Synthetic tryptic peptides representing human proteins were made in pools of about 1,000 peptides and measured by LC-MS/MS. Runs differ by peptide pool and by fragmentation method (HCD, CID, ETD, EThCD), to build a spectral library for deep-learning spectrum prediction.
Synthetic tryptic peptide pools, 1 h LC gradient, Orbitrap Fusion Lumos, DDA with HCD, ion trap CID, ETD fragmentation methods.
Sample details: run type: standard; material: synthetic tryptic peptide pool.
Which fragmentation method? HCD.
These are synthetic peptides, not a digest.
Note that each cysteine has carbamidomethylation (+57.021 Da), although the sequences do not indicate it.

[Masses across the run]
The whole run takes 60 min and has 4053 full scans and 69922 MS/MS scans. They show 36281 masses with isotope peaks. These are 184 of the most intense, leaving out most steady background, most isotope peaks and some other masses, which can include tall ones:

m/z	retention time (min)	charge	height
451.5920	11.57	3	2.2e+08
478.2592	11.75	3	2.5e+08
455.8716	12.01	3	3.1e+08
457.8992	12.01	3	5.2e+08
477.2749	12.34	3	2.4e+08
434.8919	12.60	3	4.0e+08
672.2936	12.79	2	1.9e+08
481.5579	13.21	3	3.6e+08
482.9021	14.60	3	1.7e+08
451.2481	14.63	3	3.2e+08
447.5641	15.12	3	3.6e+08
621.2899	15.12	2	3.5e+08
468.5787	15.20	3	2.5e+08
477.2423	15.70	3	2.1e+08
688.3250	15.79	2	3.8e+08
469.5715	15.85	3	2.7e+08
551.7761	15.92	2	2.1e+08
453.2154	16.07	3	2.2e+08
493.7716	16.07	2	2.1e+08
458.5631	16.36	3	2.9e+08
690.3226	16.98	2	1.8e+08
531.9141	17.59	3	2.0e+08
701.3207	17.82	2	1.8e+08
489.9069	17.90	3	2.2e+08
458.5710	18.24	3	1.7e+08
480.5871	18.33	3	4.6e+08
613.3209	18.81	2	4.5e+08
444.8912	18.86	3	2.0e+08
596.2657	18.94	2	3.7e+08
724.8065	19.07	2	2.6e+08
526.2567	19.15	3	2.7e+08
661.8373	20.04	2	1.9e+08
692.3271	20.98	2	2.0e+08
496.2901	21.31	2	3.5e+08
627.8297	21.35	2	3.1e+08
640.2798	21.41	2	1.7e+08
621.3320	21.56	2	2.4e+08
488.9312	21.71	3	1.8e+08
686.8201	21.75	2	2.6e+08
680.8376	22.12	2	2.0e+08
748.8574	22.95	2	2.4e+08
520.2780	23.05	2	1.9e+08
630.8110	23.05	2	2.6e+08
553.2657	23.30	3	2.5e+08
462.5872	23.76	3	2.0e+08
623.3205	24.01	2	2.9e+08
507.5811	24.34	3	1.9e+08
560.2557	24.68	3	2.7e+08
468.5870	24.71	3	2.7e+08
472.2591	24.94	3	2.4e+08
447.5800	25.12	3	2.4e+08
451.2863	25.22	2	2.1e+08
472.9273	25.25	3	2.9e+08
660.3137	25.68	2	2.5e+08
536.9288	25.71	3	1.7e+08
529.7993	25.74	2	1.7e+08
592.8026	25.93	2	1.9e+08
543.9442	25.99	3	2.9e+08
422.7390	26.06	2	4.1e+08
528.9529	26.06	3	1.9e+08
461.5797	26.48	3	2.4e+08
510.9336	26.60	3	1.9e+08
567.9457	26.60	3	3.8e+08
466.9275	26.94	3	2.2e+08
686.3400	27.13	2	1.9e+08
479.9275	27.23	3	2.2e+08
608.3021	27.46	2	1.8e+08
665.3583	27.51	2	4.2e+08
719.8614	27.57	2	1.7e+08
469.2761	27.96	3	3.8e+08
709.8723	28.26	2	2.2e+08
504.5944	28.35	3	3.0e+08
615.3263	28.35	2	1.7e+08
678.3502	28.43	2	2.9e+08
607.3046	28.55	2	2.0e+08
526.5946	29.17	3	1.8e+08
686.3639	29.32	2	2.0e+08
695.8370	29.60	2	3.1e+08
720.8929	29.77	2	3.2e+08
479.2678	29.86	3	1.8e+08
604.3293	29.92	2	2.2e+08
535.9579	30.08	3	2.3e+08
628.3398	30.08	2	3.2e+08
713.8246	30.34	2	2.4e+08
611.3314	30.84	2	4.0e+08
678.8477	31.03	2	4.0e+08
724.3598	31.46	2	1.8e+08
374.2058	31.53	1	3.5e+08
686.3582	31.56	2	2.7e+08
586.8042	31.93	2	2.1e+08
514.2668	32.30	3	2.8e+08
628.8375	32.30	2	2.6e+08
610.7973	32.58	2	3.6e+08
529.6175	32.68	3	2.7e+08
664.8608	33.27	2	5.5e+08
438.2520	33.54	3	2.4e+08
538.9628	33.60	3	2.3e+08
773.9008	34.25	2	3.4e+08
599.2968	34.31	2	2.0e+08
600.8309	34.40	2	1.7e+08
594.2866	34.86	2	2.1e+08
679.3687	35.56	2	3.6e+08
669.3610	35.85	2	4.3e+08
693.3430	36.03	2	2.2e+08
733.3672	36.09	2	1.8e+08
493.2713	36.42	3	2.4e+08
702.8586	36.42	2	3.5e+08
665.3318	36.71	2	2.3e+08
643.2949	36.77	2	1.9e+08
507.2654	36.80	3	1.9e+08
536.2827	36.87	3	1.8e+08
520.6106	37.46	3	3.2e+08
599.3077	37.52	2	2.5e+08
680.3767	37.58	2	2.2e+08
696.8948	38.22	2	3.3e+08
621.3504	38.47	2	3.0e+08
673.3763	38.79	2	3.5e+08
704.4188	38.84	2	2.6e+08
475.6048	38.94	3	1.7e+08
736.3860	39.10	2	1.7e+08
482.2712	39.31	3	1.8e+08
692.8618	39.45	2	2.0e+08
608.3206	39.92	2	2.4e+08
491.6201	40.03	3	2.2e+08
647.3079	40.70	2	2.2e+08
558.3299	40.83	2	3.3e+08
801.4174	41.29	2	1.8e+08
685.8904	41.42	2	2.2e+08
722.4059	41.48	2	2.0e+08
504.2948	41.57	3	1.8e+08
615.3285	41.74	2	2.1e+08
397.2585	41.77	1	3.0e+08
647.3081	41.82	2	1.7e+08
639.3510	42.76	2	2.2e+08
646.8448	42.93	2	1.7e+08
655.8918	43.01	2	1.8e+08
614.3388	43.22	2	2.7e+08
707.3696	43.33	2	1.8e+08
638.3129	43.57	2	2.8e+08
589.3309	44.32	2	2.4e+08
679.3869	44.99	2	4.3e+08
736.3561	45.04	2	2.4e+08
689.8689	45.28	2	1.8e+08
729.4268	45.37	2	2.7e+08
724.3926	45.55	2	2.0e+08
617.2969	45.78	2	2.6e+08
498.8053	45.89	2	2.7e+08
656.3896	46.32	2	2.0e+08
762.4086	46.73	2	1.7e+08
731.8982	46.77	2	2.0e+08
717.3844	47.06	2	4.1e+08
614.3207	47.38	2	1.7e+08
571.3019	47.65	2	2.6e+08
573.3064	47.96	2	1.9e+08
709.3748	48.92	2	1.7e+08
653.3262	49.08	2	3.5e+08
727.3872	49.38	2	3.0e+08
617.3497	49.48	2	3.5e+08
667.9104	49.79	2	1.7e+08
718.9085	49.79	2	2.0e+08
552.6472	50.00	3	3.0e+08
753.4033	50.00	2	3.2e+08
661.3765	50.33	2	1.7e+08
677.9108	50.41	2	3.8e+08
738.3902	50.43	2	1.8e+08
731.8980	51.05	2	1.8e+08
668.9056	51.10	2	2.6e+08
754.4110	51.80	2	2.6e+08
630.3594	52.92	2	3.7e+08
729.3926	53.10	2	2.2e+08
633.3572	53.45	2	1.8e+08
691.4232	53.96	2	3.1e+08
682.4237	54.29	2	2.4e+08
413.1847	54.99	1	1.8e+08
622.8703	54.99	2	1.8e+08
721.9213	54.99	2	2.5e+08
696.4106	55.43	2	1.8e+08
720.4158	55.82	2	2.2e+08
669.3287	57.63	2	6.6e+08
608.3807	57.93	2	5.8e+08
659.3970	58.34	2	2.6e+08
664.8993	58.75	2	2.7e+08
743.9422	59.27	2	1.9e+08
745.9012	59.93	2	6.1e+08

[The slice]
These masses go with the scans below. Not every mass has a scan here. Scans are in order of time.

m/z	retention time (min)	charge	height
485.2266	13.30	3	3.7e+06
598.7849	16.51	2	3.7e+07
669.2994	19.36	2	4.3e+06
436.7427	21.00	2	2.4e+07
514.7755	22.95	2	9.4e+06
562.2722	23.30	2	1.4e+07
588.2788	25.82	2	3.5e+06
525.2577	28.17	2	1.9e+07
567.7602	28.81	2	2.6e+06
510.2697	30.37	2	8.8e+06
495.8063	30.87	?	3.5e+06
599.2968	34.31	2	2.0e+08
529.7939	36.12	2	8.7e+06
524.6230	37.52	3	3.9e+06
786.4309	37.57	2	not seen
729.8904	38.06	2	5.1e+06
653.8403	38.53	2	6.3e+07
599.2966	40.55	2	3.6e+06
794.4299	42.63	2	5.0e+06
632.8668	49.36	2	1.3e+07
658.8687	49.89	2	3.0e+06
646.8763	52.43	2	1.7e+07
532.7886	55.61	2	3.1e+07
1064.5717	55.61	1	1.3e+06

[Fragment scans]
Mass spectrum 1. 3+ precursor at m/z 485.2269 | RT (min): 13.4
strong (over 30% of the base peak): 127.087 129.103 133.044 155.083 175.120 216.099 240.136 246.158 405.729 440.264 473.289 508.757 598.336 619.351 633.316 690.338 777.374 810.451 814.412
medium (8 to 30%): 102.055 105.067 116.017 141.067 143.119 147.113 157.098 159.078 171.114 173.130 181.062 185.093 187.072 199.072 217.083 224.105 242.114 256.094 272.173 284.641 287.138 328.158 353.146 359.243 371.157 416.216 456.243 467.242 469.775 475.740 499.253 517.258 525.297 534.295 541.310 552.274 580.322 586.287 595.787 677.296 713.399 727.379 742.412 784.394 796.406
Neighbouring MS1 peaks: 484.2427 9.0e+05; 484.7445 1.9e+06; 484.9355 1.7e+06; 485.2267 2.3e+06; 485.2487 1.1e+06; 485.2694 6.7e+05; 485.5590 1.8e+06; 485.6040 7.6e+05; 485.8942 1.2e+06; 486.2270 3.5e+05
Fragment annotation: 175.120 = y_1, 246.158 = y_2, 359.243 = y_3, 473.289 = y_4, 633.316 = y_5, 690.338 = y_6, 777.374 = y_7, 416.216 = b_4, 677.296 = b_6, 499.253 = b_5-H2O, 102.055 = imm. E, 133.044 = imm. C(cam)
First choice: KASETCSGCNIAR - 0.99

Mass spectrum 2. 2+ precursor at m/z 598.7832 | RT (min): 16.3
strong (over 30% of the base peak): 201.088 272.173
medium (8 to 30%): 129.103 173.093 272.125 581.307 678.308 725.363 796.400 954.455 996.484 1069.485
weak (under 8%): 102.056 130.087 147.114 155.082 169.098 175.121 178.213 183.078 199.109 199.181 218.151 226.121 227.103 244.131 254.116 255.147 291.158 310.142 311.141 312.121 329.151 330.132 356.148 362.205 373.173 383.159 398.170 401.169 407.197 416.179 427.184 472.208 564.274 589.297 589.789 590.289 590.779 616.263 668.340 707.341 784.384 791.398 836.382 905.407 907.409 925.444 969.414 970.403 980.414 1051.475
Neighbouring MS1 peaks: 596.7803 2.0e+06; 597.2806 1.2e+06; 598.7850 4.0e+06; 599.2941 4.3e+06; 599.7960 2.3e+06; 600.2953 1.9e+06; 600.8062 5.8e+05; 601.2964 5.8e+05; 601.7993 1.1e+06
Fragment annotation: 581.307 = y_5, 668.340 = y_6, 725.363 = y_7, 796.400 = y_8, 925.444 = y_9, 996.484 = y_10, 201.088 = b_2, 272.125 = b_3, 401.169 = b_4, 472.208 = b_5, 616.263 = b_7, 310.142 = y_3-H2O, 183.078 = b_2-H2O, 254.116 = b_3-H2O, 383.159 = b_4-H2O, 173.093 = a_2, 244.131 = a_3, 373.173 = a_4, 312.121 = EAE-H2O internal, 329.151 = AEAG internal, 330.132 = EAE internal, 102.056 = imm. E, 311.141 = y_3-H2O+i
First choice: AEAEAGSPRPDP - 0.99

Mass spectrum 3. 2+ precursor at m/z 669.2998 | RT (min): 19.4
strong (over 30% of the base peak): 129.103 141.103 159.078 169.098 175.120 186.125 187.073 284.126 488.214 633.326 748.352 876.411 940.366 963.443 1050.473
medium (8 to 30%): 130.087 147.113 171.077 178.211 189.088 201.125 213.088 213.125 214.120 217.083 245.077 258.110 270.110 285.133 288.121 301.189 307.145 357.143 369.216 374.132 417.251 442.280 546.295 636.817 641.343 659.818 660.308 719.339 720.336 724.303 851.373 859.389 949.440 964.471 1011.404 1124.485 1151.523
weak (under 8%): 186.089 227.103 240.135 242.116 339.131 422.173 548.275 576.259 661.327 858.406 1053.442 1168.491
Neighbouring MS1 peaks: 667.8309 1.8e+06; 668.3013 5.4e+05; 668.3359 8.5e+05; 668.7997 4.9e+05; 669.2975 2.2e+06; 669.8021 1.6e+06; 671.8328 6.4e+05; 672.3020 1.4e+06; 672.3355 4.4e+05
Fragment annotation: 175.120 = y_1, 417.251 = y_3, 546.295 = y_4, 633.326 = y_5, 748.352 = y_6, 876.411 = y_7, 963.443 = y_8, 1050.473 = y_9, 1151.523 = y_10, 187.073 = b_2, 288.121 = b_3, 858.406 = y_7-H2O, 859.389 = y_7-NH3, 270.110 = b_3-H2O, 357.143 = b_4-H2O, 159.078 = a_2, 171.077 = TS-H2O internal, 189.088 = TS internal, 217.083 = SE internal
First choice: DATSSQDSELER - 0.99

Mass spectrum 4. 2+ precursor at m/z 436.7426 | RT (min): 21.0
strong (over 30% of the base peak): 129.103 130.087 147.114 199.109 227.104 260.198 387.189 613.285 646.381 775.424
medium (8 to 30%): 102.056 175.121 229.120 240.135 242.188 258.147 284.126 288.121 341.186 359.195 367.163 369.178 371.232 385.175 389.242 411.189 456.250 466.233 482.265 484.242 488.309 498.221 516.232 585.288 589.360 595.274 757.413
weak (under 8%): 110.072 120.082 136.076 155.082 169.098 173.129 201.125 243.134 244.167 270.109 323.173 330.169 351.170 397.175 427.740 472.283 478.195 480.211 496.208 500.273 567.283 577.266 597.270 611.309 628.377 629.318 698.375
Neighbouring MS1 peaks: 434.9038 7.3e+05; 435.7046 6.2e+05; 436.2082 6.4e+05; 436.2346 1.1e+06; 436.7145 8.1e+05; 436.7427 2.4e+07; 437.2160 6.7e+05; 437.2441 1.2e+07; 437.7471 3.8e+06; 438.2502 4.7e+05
Fragment annotation: 147.114 = y_1, 260.198 = y_2, 389.242 = y_3, 488.309 = y_4, 589.360 = y_5, 646.381 = y_6, 775.424 = y_7, 227.104 = b_2, 284.126 = b_3, 385.175 = b_4, 484.242 = b_5, 613.285 = b_6, 129.103 = y_1-H2O, 130.087 = y_1-NH3, 242.188 = y_2-H2O, 371.232 = y_3-H2O, 628.377 = y_6-H2O, 757.413 = y_7-H2O, 367.163 = b_4-H2O, 466.233 = b_5-H2O, 595.274 = b_6-H2O, 199.109 = a_2, 456.250 = a_5, 585.288 = a_6, 427.740 = parent-H2O²⁺, 173.129 = TV-CO internal, 201.125 = TV internal, 229.120 = VE internal, 240.135 = GTV-H2O internal, 243.134 = EI internal, 258.147 = GTV internal, 270.109 = EGT-H2O internal, 288.121 = EGT internal, 330.169 = TVE internal, 387.189 = EGTV internal, 102.056 = imm. E
First choice: PEGTVEIK - 0.99

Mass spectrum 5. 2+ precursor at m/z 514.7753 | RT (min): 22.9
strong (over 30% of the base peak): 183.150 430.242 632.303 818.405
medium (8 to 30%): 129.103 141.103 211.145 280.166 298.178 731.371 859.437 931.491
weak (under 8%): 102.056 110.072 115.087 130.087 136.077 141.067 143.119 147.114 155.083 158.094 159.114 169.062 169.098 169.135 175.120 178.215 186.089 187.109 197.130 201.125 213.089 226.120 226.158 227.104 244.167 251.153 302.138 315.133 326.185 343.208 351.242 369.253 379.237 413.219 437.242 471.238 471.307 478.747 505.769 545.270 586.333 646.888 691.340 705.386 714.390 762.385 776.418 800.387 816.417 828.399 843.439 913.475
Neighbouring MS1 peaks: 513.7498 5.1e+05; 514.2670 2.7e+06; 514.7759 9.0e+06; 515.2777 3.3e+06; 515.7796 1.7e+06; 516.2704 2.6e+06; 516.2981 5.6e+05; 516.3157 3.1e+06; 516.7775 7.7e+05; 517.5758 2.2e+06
Fragment annotation: 175.120 = y_1, 343.208 = y_3, 430.242 = y_4, 545.270 = y_5, 632.303 = y_6, 731.371 = y_7, 818.405 = y_8, 931.491 = y_9, 211.145 = b_2, 298.178 = b_3, 158.094 = y_1-NH3, 326.185 = y_3-NH3, 413.219 = y_4-NH3, 800.387 = y_8-H2O, 913.475 = y_9-H2O, 280.166 = b_3-H2O, 379.237 = b_4-H2O, 183.150 = a_2, 505.769 = parent-H2O²⁺, 141.103 = PA-CO internal, 159.114 = SV-CO internal, 169.098 = PA internal, 187.109 = SV internal, 201.125 = LS internal, 302.138 = VSD internal
First choice: PLSVSDSPAR - 0.99

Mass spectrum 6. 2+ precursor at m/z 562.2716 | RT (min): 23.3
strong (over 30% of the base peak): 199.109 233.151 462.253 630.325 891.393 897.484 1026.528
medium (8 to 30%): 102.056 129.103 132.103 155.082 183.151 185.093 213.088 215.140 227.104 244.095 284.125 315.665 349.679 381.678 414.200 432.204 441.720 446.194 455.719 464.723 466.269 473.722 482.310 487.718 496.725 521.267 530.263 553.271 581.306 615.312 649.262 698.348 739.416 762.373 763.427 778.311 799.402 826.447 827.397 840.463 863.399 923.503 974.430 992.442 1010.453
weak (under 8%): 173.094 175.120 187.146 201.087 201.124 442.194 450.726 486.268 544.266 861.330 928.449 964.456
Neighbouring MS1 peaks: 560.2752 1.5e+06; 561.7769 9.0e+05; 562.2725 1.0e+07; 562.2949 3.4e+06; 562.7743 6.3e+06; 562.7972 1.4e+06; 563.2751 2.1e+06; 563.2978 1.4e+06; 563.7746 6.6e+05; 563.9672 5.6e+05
Fragment annotation: 132.103 = y_1, 233.151 = y_2, 1010.453 = y_8, 201.124 = b_2, 486.268 = b_4, 615.312 = b_5, 381.678 = b_6²⁺, 891.393 = b_7, 992.442 = b_8, 496.725 = b_8²⁺, 215.140 = y_2-H2O, 698.348 = b_6-CH4SO, 827.397 = b_7-CH4SO, 928.449 = b_8-CH4SO, 974.430 = b_8-H2O, 487.718 = b_8-H2O²⁺, 863.399 = a_7, 964.456 = a_8, 553.271 = parent-H2O²⁺, 102.056 = imm. E
First choice: ISREEM[Oxidation]ETL - 0.99

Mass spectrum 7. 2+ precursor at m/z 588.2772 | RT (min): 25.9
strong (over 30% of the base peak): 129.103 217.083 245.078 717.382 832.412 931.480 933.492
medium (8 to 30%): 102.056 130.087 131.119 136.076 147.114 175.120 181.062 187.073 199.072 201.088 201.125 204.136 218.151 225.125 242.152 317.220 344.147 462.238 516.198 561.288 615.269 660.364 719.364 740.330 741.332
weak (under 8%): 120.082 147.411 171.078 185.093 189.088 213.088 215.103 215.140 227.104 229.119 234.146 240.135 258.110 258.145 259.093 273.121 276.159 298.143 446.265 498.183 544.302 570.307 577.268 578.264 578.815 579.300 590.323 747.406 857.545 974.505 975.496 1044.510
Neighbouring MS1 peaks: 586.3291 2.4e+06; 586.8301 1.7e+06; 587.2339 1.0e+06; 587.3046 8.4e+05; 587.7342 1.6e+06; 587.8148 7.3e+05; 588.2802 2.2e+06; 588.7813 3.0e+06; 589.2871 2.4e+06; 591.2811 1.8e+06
Fragment annotation: 147.114 = y_1, 218.151 = y_2, 317.220 = y_3, 446.265 = y_4, 561.288 = y_5, 660.364 = y_6, 717.382 = y_7, 832.412 = y_8, 931.480 = y_9, 245.078 = b_2, 344.147 = b_3, 516.198 = b_5, 615.269 = b_6, 129.103 = y_1-H2O, 130.087 = y_1-NH3, 201.125 = y_2-NH3, 498.183 = b_5-H2O, 217.083 = a_2, 215.103 = VD internal, 229.119 = EV internal, 102.056 = imm. E
First choice: DEVDGVDEVAK - 0.99

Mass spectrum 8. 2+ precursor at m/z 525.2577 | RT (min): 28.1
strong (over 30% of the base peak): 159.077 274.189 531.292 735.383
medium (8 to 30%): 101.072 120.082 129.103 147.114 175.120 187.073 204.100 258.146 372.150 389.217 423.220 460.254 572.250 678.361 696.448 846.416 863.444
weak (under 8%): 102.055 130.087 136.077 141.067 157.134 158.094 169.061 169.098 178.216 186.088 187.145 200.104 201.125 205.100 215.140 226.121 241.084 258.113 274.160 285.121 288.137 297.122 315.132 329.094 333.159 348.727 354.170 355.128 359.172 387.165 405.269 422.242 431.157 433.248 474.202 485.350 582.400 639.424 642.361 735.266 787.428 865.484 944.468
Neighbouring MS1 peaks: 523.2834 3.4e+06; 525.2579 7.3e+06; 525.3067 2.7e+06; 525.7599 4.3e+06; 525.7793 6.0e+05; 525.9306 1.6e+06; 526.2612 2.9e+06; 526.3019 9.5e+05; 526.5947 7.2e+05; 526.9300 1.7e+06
Fragment annotation: 175.120 = y_1, 274.189 = y_2, 389.217 = y_3, 460.254 = y_4, 531.292 = y_5, 678.361 = y_6, 735.383 = y_7, 863.444 = y_8, 187.073 = b_2, 315.132 = b_3, 372.150 = b_4, 158.094 = y_1-NH3, 846.416 = y_8-NH3, 423.220 = y_8-H2O²⁺, 169.061 = b_2-H2O, 297.122 = b_3-H2O, 355.128 = b_4-NH3, 572.250 = b_6-H2O, 159.077 = a_2, 186.088 = QG internal, 200.104 = AQ internal, 205.100 = GF internal, 258.113 = AAD internal, 333.159 = QGF internal, 101.072 = imm. Q, 120.082 = imm. F
First choice: DAQGFAADVR - 0.99

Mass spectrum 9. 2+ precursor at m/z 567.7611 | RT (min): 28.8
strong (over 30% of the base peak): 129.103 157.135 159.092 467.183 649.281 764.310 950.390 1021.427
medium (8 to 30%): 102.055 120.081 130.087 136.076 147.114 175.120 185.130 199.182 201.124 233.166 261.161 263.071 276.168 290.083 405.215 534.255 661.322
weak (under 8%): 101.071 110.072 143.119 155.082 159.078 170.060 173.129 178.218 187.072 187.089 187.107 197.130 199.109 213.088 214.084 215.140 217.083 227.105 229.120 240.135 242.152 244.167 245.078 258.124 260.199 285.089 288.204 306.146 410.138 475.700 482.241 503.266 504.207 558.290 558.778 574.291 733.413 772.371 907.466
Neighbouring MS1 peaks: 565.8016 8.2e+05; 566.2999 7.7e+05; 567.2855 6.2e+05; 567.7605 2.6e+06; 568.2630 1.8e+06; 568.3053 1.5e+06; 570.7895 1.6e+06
Fragment annotation: 175.120 = y_1, 276.168 = y_2, 405.215 = y_3, 534.255 = y_4, 649.281 = y_5, 764.310 = y_6, 950.390 = y_7, 475.700 = y_7²⁺, 1021.427 = y_8, 185.130 = b_2, 467.183 = y_7-NH3²⁺, 157.135 = a_2, 217.083 = DE-CO internal, 245.078 = DE internal, 258.124 = AW internal, 102.055 = imm. E, 159.092 = imm. W
First choice: IAWDDEETR - 0.99

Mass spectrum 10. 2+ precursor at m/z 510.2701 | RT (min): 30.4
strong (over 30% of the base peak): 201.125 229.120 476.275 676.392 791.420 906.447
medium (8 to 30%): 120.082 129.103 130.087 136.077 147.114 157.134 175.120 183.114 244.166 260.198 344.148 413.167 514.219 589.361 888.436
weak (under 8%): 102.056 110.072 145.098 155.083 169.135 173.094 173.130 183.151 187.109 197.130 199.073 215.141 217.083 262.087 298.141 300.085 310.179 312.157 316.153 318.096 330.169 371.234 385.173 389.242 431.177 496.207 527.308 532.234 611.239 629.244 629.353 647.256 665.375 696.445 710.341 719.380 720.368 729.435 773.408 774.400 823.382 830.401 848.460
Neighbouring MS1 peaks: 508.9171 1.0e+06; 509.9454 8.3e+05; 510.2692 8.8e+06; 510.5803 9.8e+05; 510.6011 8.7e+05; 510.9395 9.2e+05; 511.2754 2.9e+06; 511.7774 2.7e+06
Fragment annotation: 147.114 = y_1, 260.198 = y_2, 389.242 = y_3, 476.275 = y_4, 589.361 = y_5, 676.392 = y_6, 791.420 = y_7, 906.447 = y_8, 229.120 = b_2, 344.148 = b_3, 431.177 = b_4, 129.103 = y_1-H2O, 130.087 = y_1-NH3, 371.234 = y_3-H2O, 773.408 = y_7-H2O, 774.400 = y_7-NH3, 888.436 = y_8-H2O, 413.167 = b_4-H2O, 201.125 = a_2, 316.153 = a_3, 199.073 = SE-H2O internal, 217.083 = SE internal, 300.085 = DDS-H2O internal, 312.157 = ISE-H2O internal, 318.096 = DDS internal, 330.169 = ISE internal, 102.056 = imm. E
First choice: LDDSISEIK - 0.99

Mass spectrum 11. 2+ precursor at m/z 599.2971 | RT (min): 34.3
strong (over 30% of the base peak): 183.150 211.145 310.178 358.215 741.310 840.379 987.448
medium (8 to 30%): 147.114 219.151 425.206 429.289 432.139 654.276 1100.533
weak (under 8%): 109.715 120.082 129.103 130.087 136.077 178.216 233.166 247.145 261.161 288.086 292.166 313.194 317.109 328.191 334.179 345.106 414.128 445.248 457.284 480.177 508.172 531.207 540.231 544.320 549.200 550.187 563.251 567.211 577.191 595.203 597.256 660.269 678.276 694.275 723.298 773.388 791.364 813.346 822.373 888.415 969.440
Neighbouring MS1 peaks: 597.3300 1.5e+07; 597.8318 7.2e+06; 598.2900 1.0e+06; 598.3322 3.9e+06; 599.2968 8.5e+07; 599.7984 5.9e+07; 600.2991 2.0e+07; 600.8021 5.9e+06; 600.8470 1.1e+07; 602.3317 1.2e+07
Fragment annotation: 147.114 = y_1, 310.178 = y_2, 425.206 = y_3, 540.231 = y_4, 597.256 = y_5, 654.276 = y_6, 741.310 = y_7, 840.379 = y_8, 987.448 = y_9, 1100.533 = y_10, 211.145 = b_2, 358.215 = b_3, 457.284 = b_4, 544.320 = b_5, 773.388 = b_8, 888.415 = b_9, 129.103 = y_1-H2O, 130.087 = y_1-NH3, 292.166 = y_2-H2O, 723.298 = y_7-H2O, 822.373 = y_8-H2O, 969.440 = y_9-H2O, 183.150 = a_2, 429.289 = a_4, 219.151 = FV-CO internal, 233.166 = LF-CO internal, 247.145 = FV internal, 261.161 = LF internal, 288.086 = GDD internal, 317.109 = SGGD internal, 334.179 = FVS internal, 345.106 = GGDD internal, 120.082 = imm. F, 136.077 = imm. Y
First choice: PLFVSGGDDYK - 0.99

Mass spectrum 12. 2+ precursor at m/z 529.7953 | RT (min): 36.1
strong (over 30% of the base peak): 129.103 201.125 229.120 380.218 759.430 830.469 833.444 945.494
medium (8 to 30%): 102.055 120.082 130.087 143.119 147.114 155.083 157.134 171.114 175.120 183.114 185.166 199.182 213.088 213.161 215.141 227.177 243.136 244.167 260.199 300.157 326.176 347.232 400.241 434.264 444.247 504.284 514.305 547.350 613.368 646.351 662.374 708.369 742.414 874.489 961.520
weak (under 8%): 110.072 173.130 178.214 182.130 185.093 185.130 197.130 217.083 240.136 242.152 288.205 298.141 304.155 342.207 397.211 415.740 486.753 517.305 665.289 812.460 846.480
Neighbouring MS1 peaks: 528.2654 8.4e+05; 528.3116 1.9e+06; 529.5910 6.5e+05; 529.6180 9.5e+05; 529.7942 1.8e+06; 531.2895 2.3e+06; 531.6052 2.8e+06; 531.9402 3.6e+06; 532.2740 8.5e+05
Fragment annotation: 147.114 = y_1, 260.199 = y_2, 347.232 = y_3, 434.264 = y_4, 547.350 = y_5, 662.374 = y_6, 759.430 = y_7, 380.218 = y_7²⁺, 830.469 = y_8, 415.740 = y_8²⁺, 945.494 = y_9, 229.120 = b_2, 300.157 = b_3, 397.211 = b_4, 129.103 = y_1-H2O, 130.087 = y_1-NH3, 812.460 = y_8-H2O, 201.125 = a_2, 185.093 = PD-CO internal, 213.088 = PD internal, 326.176 = PDI internal
First choice: IDAPDISSLK - 0.99

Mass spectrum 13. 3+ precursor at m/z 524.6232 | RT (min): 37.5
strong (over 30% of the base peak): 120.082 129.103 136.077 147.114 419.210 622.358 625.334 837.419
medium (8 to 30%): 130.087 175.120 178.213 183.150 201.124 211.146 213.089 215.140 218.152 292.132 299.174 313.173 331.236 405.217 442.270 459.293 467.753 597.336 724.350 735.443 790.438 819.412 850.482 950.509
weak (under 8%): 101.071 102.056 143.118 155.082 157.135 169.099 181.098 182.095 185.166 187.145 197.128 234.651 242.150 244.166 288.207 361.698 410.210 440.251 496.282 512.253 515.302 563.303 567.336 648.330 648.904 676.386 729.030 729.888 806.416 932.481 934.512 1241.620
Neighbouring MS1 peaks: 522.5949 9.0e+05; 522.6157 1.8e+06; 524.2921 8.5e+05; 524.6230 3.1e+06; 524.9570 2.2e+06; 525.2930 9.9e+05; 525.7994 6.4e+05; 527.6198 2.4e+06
Fragment annotation: 147.114 = y_1, 218.152 = y_2, 331.236 = y_3, 459.293 = y_4, 622.358 = y_5, 735.443 = y_6, 850.482 = y_7, 211.146 = b_2, 496.282 = b_4, 625.334 = b_5, 313.173 = b_5²⁺, 361.698 = b_6²⁺, 837.419 = b_7, 419.210 = b_7²⁺, 950.509 = b_8, 1241.620 = b_10, 129.103 = y_1-H2O, 130.087 = y_1-NH3, 201.124 = y_2-NH3, 442.270 = y_4-NH3, 175.120 = b_3-H2O²⁺, 819.412 = b_7-H2O, 410.210 = b_7-H2O²⁺, 932.481 = b_8-H2O, 183.150 = a_2, 597.336 = a_5, 213.089 = PD internal, 242.150 = QI internal, 292.132 = YQ internal, 405.217 = IYQ internal, 512.253 = REEP internal, 101.071 = imm. Q, 102.056 = imm. E, 136.077 = imm. Y
First choice: [Delta:H(2)C(2)]-LAREEPDIYQIAK - 0.70; else something else - 0.30

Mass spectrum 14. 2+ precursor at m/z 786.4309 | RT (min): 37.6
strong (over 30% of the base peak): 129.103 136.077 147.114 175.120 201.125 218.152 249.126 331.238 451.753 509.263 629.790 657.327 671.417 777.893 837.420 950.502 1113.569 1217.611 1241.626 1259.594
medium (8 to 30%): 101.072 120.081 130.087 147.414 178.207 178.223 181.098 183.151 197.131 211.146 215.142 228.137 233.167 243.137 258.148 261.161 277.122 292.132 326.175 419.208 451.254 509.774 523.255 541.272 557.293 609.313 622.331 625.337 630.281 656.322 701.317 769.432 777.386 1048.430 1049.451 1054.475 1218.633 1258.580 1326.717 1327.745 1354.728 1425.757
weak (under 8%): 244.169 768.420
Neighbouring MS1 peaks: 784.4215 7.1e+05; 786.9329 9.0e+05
Fragment annotation: 147.114 = y_1, 218.152 = y_2, 331.238 = y_3, 211.146 = b_2, 625.337 = b_5, 837.420 = b_7, 419.208 = b_7²⁺, 950.502 = b_8, 1113.569 = b_9, 557.293 = b_9²⁺, 1241.626 = b_10, 1354.728 = b_11, 1425.757 = b_12, 129.103 = y_1-H2O, 130.087 = y_1-NH3, 201.125 = y_2-NH3, 183.151 = a_2, 1326.717 = a_11, 292.132 = YQ internal, 326.175 = PDI internal, 101.072 = imm. Q, 136.077 = imm. Y
First choice: [Delta:H(2)C(2)]-LAREEPDIYQIAK - 0.60; else something else - 0.40

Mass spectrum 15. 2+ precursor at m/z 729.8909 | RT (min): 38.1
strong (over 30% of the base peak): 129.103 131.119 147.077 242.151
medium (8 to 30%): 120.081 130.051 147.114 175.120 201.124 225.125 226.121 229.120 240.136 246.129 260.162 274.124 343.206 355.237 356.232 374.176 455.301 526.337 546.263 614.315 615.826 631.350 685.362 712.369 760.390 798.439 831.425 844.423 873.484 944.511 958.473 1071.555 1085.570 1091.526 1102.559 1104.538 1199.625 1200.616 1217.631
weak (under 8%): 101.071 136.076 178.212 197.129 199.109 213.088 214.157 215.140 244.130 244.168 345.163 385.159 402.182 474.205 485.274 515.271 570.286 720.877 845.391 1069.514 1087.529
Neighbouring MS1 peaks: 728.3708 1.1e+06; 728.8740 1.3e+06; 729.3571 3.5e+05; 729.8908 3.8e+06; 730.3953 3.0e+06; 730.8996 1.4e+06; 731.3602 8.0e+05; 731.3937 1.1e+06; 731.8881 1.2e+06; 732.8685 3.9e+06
Fragment annotation: 147.077 = y_1, 260.162 = y_2, 631.350 = y_5, 760.390 = y_6, 831.425 = y_7, 944.511 = y_8, 1104.538 = y_9, 1217.631 = y_10, 242.151 = b_2, 355.237 = b_3, 515.271 = b_4, 1085.570 = b_9, 1199.625 = b_10, 130.051 = y_1-NH3, 614.315 = y_5-NH3, 1087.529 = y_9-NH3, 1200.616 = y_10-NH3, 225.125 = b_2-NH3, 214.157 = a_2, 720.877 = parent-H2O²⁺, 246.129 = LC-CO internal, 274.124 = LC internal, 345.163 = CLA internal, 402.182 = QLC internal, 474.205 = CLAE internal, 485.274 = KENL internal, 101.071 = imm. Q
First choice: LQLCLAEKENLQ - 0.99

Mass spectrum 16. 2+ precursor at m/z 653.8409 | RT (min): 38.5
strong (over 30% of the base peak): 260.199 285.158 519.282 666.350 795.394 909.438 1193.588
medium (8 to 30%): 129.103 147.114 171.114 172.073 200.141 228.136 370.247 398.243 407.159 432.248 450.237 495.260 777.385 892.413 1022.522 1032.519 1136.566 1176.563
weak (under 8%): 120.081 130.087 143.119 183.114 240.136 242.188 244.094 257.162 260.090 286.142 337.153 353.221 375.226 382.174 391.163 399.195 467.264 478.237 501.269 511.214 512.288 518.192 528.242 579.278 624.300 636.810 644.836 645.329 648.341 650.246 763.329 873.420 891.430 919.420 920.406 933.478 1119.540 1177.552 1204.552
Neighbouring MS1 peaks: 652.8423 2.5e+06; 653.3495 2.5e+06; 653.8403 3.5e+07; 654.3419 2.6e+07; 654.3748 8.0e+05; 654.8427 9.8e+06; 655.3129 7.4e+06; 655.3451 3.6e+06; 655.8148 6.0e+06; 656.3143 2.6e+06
Fragment annotation: 147.114 = y_1, 260.199 = y_2, 375.226 = y_3, 432.248 = y_4, 519.282 = y_5, 666.350 = y_6, 795.394 = y_7, 909.438 = y_8, 1022.522 = y_9, 1136.566 = y_10, 1193.588 = y_11, 171.114 = b_2, 285.158 = b_3, 398.243 = b_4, 512.288 = b_5, 129.103 = y_1-H2O, 130.087 = y_1-NH3, 242.188 = y_2-H2O, 501.269 = y_5-H2O, 648.341 = y_6-H2O, 777.385 = y_7-H2O, 891.430 = y_8-H2O, 892.413 = y_8-NH3, 1119.540 = y_10-NH3, 1176.563 = y_11-NH3, 495.260 = b_5-NH3, 624.300 = b_6-NH3, 143.119 = a_2, 257.162 = a_3, 370.247 = a_4, 644.836 = parent-H2O²⁺, 645.329 = parent-NH3²⁺, 172.073 = GN internal, 200.141 = NL-CO internal, 228.136 = NL internal, 244.094 = NE internal, 260.090 = SGD internal, 286.142 = GDL internal, 391.163 = NEF internal, 399.195 = GNLN internal, 407.159 = FSGD internal, 120.081 = imm. F, 1177.552 = y_11-NH3+i
First choice: IGNLNEFSGDLK - 0.99

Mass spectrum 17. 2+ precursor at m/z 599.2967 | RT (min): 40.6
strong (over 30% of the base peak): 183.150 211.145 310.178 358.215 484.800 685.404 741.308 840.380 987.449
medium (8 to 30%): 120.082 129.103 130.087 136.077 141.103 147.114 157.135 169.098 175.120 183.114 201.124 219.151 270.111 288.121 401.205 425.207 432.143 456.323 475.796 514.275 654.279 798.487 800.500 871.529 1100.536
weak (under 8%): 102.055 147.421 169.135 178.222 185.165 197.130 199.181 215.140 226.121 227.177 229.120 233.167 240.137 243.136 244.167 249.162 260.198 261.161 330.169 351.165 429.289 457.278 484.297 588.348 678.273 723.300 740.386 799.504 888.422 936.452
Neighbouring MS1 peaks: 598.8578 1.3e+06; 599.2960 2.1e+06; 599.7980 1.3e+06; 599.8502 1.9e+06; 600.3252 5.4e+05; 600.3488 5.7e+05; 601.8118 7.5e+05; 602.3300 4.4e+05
Same precursor as scan 11, but 6 min later. Shared peaks include scan 11's y_1, y_2, y_3, y_6, y_7, y_8, y_9 and y_10.
Fragment annotation: 147.114 = y_1, 310.178 = y_2, 425.207 = y_3, 654.279 = y_6, 741.308 = y_7, 840.380 = y_8, 987.449 = y_9, 1100.536 = y_10, 211.145 = b_2, 358.215 = b_3, 457.278 = b_4, 888.422 = b_9, 129.103 = y_1-H2O, 130.087 = y_1-NH3, 723.300 = y_7-H2O, 183.150 = a_2, 429.289 = a_4, 233.167 = LF-CO internal, 261.161 = LF internal, 120.082 = imm. F, 136.077 = imm. Y
First choice: PLFVSGGDDYK - 0.99

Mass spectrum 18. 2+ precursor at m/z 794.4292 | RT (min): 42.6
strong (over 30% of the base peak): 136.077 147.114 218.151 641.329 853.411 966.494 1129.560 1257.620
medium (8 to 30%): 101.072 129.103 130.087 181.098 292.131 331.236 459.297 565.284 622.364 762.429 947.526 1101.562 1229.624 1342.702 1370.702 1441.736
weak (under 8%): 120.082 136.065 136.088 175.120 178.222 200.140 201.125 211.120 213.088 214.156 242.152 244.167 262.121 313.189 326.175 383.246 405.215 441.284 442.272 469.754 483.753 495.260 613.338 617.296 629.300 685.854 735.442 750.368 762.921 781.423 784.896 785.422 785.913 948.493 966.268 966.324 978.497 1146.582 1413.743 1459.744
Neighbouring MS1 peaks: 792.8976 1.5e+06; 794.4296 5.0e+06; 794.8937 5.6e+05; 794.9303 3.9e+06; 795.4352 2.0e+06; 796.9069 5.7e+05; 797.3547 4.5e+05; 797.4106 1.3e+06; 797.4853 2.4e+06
Fragment annotation: 147.114 = y_1, 218.151 = y_2, 331.236 = y_3, 459.297 = y_4, 622.364 = y_5, 735.442 = y_6, 947.526 = y_8, 383.246 = b_3, 641.329 = b_5, 853.411 = b_7, 966.494 = b_8, 483.753 = b_8²⁺, 1129.560 = b_9, 565.284 = b_9²⁺, 1257.620 = b_10, 1370.702 = b_11, 685.854 = b_11²⁺, 1441.736 = b_12, 129.103 = y_1-H2O, 130.087 = y_1-NH3, 200.140 = y_2-H2O, 201.125 = y_2-NH3, 441.284 = y_4-H2O, 442.272 = y_4-NH3, 495.260 = b_4-NH3, 948.493 = b_8-H2O, 613.338 = a_5, 1101.562 = a_9, 1229.624 = a_10, 1342.702 = a_11, 1413.743 = a_12, 785.422 = parent-H2O²⁺, 785.913 = parent-NH3²⁺, 213.088 = PD internal, 214.156 = QI-CO internal, 242.152 = QI internal, 292.131 = YQ internal, 313.189 = QIA internal, 326.175 = PDI internal, 405.215 = IYQ internal, 617.296 = PDIYQ internal, 101.072 = imm. Q, 136.077 = imm. Y
First choice: [Acetyl]-LAREEPDIYQIAK - 0.65; else something else - 0.35

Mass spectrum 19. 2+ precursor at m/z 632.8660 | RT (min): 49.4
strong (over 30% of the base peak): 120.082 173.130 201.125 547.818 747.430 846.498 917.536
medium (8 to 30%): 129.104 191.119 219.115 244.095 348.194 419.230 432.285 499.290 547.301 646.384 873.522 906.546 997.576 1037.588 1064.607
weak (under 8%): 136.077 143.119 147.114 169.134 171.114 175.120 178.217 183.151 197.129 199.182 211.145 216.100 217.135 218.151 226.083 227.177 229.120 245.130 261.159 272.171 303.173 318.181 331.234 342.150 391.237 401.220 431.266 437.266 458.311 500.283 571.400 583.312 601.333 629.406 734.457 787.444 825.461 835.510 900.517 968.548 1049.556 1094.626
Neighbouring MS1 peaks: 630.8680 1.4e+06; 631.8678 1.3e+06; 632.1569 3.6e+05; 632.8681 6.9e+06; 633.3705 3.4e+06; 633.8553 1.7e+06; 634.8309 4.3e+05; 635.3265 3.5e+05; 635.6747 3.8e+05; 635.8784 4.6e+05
Fragment annotation: 147.114 = y_1, 218.151 = y_2, 331.234 = y_3, 432.285 = y_4, 646.384 = y_6, 747.430 = y_7, 846.498 = y_8, 917.536 = y_9, 1064.607 = y_10, 201.125 = b_2, 348.194 = b_3, 419.230 = b_4, 129.104 = y_1-H2O, 900.517 = y_9-NH3, 401.220 = b_4-H2O, 601.333 = b_6-H2O, 173.130 = a_2, 391.237 = a_4, 143.119 = AV-CO internal, 171.114 = AV internal, 191.119 = FA-CO internal, 219.115 = FA internal, 261.159 = LF internal, 318.181 = FAV internal, 431.266 = LFAV internal, 120.082 = imm. F
First choice: SLFAVTVDTLAK - 0.99

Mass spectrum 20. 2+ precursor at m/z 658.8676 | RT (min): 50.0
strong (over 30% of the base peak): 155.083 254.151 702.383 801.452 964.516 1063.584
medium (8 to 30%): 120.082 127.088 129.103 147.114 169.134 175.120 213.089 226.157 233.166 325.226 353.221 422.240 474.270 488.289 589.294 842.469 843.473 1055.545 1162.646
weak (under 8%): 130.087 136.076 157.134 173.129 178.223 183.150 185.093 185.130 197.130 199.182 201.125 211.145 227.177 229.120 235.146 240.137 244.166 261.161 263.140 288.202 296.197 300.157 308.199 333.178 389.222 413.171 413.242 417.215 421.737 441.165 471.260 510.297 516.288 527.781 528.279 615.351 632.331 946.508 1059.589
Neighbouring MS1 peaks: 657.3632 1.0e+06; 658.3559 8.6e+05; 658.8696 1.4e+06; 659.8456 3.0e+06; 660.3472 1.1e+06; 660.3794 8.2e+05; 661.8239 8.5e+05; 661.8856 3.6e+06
Fragment annotation: 175.120 = y_1, 474.270 = y_4, 589.294 = y_5, 702.383 = y_6, 801.452 = y_7, 964.516 = y_8, 1063.584 = y_9, 1162.646 = y_10, 155.083 = b_2, 254.151 = b_3, 353.221 = b_4, 516.288 = b_5, 615.351 = b_6, 843.473 = b_8, 946.508 = y_8-H2O, 127.088 = a_2, 226.157 = a_3, 325.226 = a_4, 488.289 = a_5, 157.134 = LA-CO internal, 169.134 = PV-CO internal, 185.130 = LA internal, 197.130 = PV internal, 201.125 = LD-CO internal, 229.120 = LD internal, 235.146 = VY-CO internal, 263.140 = VY internal, 296.197 = PVV internal, 300.157 = DLA internal, 413.242 = LDLA internal, 136.076 = imm. Y
First choice: GPVVYVLDLADR - 0.99

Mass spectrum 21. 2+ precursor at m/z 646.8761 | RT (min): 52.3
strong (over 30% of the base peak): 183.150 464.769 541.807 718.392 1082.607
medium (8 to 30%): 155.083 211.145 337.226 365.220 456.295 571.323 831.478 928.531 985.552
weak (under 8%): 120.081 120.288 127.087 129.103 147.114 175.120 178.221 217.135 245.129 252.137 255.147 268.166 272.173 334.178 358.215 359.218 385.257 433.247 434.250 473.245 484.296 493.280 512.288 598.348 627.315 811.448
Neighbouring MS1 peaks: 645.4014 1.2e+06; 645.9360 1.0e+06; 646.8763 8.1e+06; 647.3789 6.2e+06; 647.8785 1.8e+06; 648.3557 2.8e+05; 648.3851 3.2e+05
Fragment annotation: 175.120 = y_1, 272.173 = y_2, 385.257 = y_3, 456.295 = y_4, 571.323 = y_5, 718.392 = y_6, 831.478 = y_7, 928.531 = y_8, 464.769 = y_8²⁺, 985.552 = y_9, 493.280 = y_9²⁺, 1082.607 = y_10, 541.807 = y_10²⁺, 598.348 = y_11²⁺, 211.145 = b_2, 365.220 = b_4, 255.147 = y_2-NH3, 183.150 = a_2, 337.226 = a_4, 127.087 = PG-CO internal, 155.083 = PG internal, 252.137 = PGP internal, 268.166 = LPG internal, 358.215 = PLF internal, 473.245 = PLFD internal, 512.288 = PGPLF internal, 627.315 = PGPLFD internal, 120.081 = imm. F
First choice: PLPGPLFDALPR - 0.99

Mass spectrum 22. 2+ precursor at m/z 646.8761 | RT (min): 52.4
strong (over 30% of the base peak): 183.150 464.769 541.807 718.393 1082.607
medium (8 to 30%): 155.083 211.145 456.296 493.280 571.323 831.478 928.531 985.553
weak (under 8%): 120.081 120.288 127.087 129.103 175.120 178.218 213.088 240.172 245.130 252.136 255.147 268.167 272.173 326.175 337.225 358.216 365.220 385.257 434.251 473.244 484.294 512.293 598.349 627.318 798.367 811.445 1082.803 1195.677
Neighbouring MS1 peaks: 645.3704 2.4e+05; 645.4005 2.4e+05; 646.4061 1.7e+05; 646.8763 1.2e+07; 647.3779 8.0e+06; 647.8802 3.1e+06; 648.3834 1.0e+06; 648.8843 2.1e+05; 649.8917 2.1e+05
Same precursor as scan 21 and at about the same time. Recurring here: that scan's y_7, y_8, y_8²⁺, y_9, y_9²⁺, y_10, y_10²⁺ and y_11²⁺.
Fragment annotation: 175.120 = y_1, 272.173 = y_2, 385.257 = y_3, 456.296 = y_4, 571.323 = y_5, 718.393 = y_6, 831.478 = y_7, 928.531 = y_8, 464.769 = y_8²⁺, 985.553 = y_9, 493.280 = y_9²⁺, 1082.607 = y_10, 541.807 = y_10²⁺, 598.349 = y_11²⁺, 211.145 = b_2, 365.220 = b_4, 255.147 = y_2-NH3, 183.150 = a_2, 337.225 = a_4, 127.087 = PG-CO internal, 155.083 = PG internal, 252.136 = PGP internal, 268.167 = LPG internal, 358.216 = PLF internal, 473.244 = PLFD internal, 512.293 = PGPLF internal, 627.318 = PGPLFD internal, 120.081 = imm. F
First choice: PLPGPLFDALPR - 0.99

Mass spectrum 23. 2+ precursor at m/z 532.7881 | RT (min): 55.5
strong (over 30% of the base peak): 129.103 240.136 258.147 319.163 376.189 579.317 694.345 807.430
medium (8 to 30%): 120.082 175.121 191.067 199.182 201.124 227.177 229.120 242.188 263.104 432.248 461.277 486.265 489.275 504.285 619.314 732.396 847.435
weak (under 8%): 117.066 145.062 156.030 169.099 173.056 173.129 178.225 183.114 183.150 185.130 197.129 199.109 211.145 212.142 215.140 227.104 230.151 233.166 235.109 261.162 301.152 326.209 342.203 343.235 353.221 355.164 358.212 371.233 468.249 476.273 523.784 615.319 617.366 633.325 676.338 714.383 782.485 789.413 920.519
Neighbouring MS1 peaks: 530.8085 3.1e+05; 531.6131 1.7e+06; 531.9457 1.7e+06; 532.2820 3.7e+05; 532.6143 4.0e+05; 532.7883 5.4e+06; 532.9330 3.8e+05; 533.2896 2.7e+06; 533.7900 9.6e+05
Fragment annotation: 191.067 = y_2, 319.163 = y_3, 432.248 = y_4, 579.317 = y_5, 694.345 = y_6, 807.430 = y_7, 920.519 = y_8, 145.062 = b_2, 258.147 = b_3, 371.233 = b_4, 633.325 = b_6, 173.056 = y_2-H2O, 301.152 = y_3-H2O, 676.338 = y_6-H2O, 789.413 = y_7-H2O, 240.136 = b_3-H2O, 353.221 = b_4-H2O, 468.249 = b_5-H2O, 615.319 = b_6-H2O, 117.066 = a_2, 230.151 = a_3, 343.235 = a_4, 523.784 = parent-H2O²⁺, 173.129 = SL-CO internal, 183.114 = SL-H2O internal, 199.182 = LL-CO internal, 201.124 = SL internal, 227.177 = LL internal, 229.120 = LD internal, 233.166 = FL-CO internal, 235.109 = DF-CO internal, 242.188 = LK internal, 261.162 = FL internal, 263.104 = DF internal, 342.203 = LLD internal, 376.189 = LDF internal, 489.275 = LLDF internal, 504.285 = DFLK internal, 120.082 = imm. F
First choice: GSLLDFLKDG - 0.99

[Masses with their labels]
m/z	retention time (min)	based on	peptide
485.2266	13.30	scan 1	KASETCSGCNIAR
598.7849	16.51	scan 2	AEAEAGSPRPDP
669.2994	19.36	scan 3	DATSSQDSELER
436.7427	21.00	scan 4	PEGTVEIK
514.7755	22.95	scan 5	PLSVSDSPAR
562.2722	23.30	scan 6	ISREEM[Oxidation]ETL
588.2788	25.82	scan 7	DEVDGVDEVAK
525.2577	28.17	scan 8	DAQGFAADVR
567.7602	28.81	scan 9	IAWDDEETR
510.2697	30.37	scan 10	LDDSISEIK
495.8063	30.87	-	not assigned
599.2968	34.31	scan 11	PLFVSGGDDYK
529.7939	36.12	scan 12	IDAPDISSLK
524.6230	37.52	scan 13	[Delta:H(2)C(2)]-LAREEPDIYQIAK (uncertain)
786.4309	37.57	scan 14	[Delta:H(2)C(2)]-LAREEPDIYQIAK (uncertain)
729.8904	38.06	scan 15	LQLCLAEKENLQ
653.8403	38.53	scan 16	IGNLNEFSGDLK
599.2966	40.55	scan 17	PLFVSGGDDYK
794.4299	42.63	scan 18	[Acetyl]-LAREEPDIYQIAK (uncertain)
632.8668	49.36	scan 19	SLFAVTVDTLAK
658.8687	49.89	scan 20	GPVVYVLDLADR
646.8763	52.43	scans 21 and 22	PLPGPLFDALPR
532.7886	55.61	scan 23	GSLLDFLKDG
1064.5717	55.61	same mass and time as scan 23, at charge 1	GSLLDFLKDG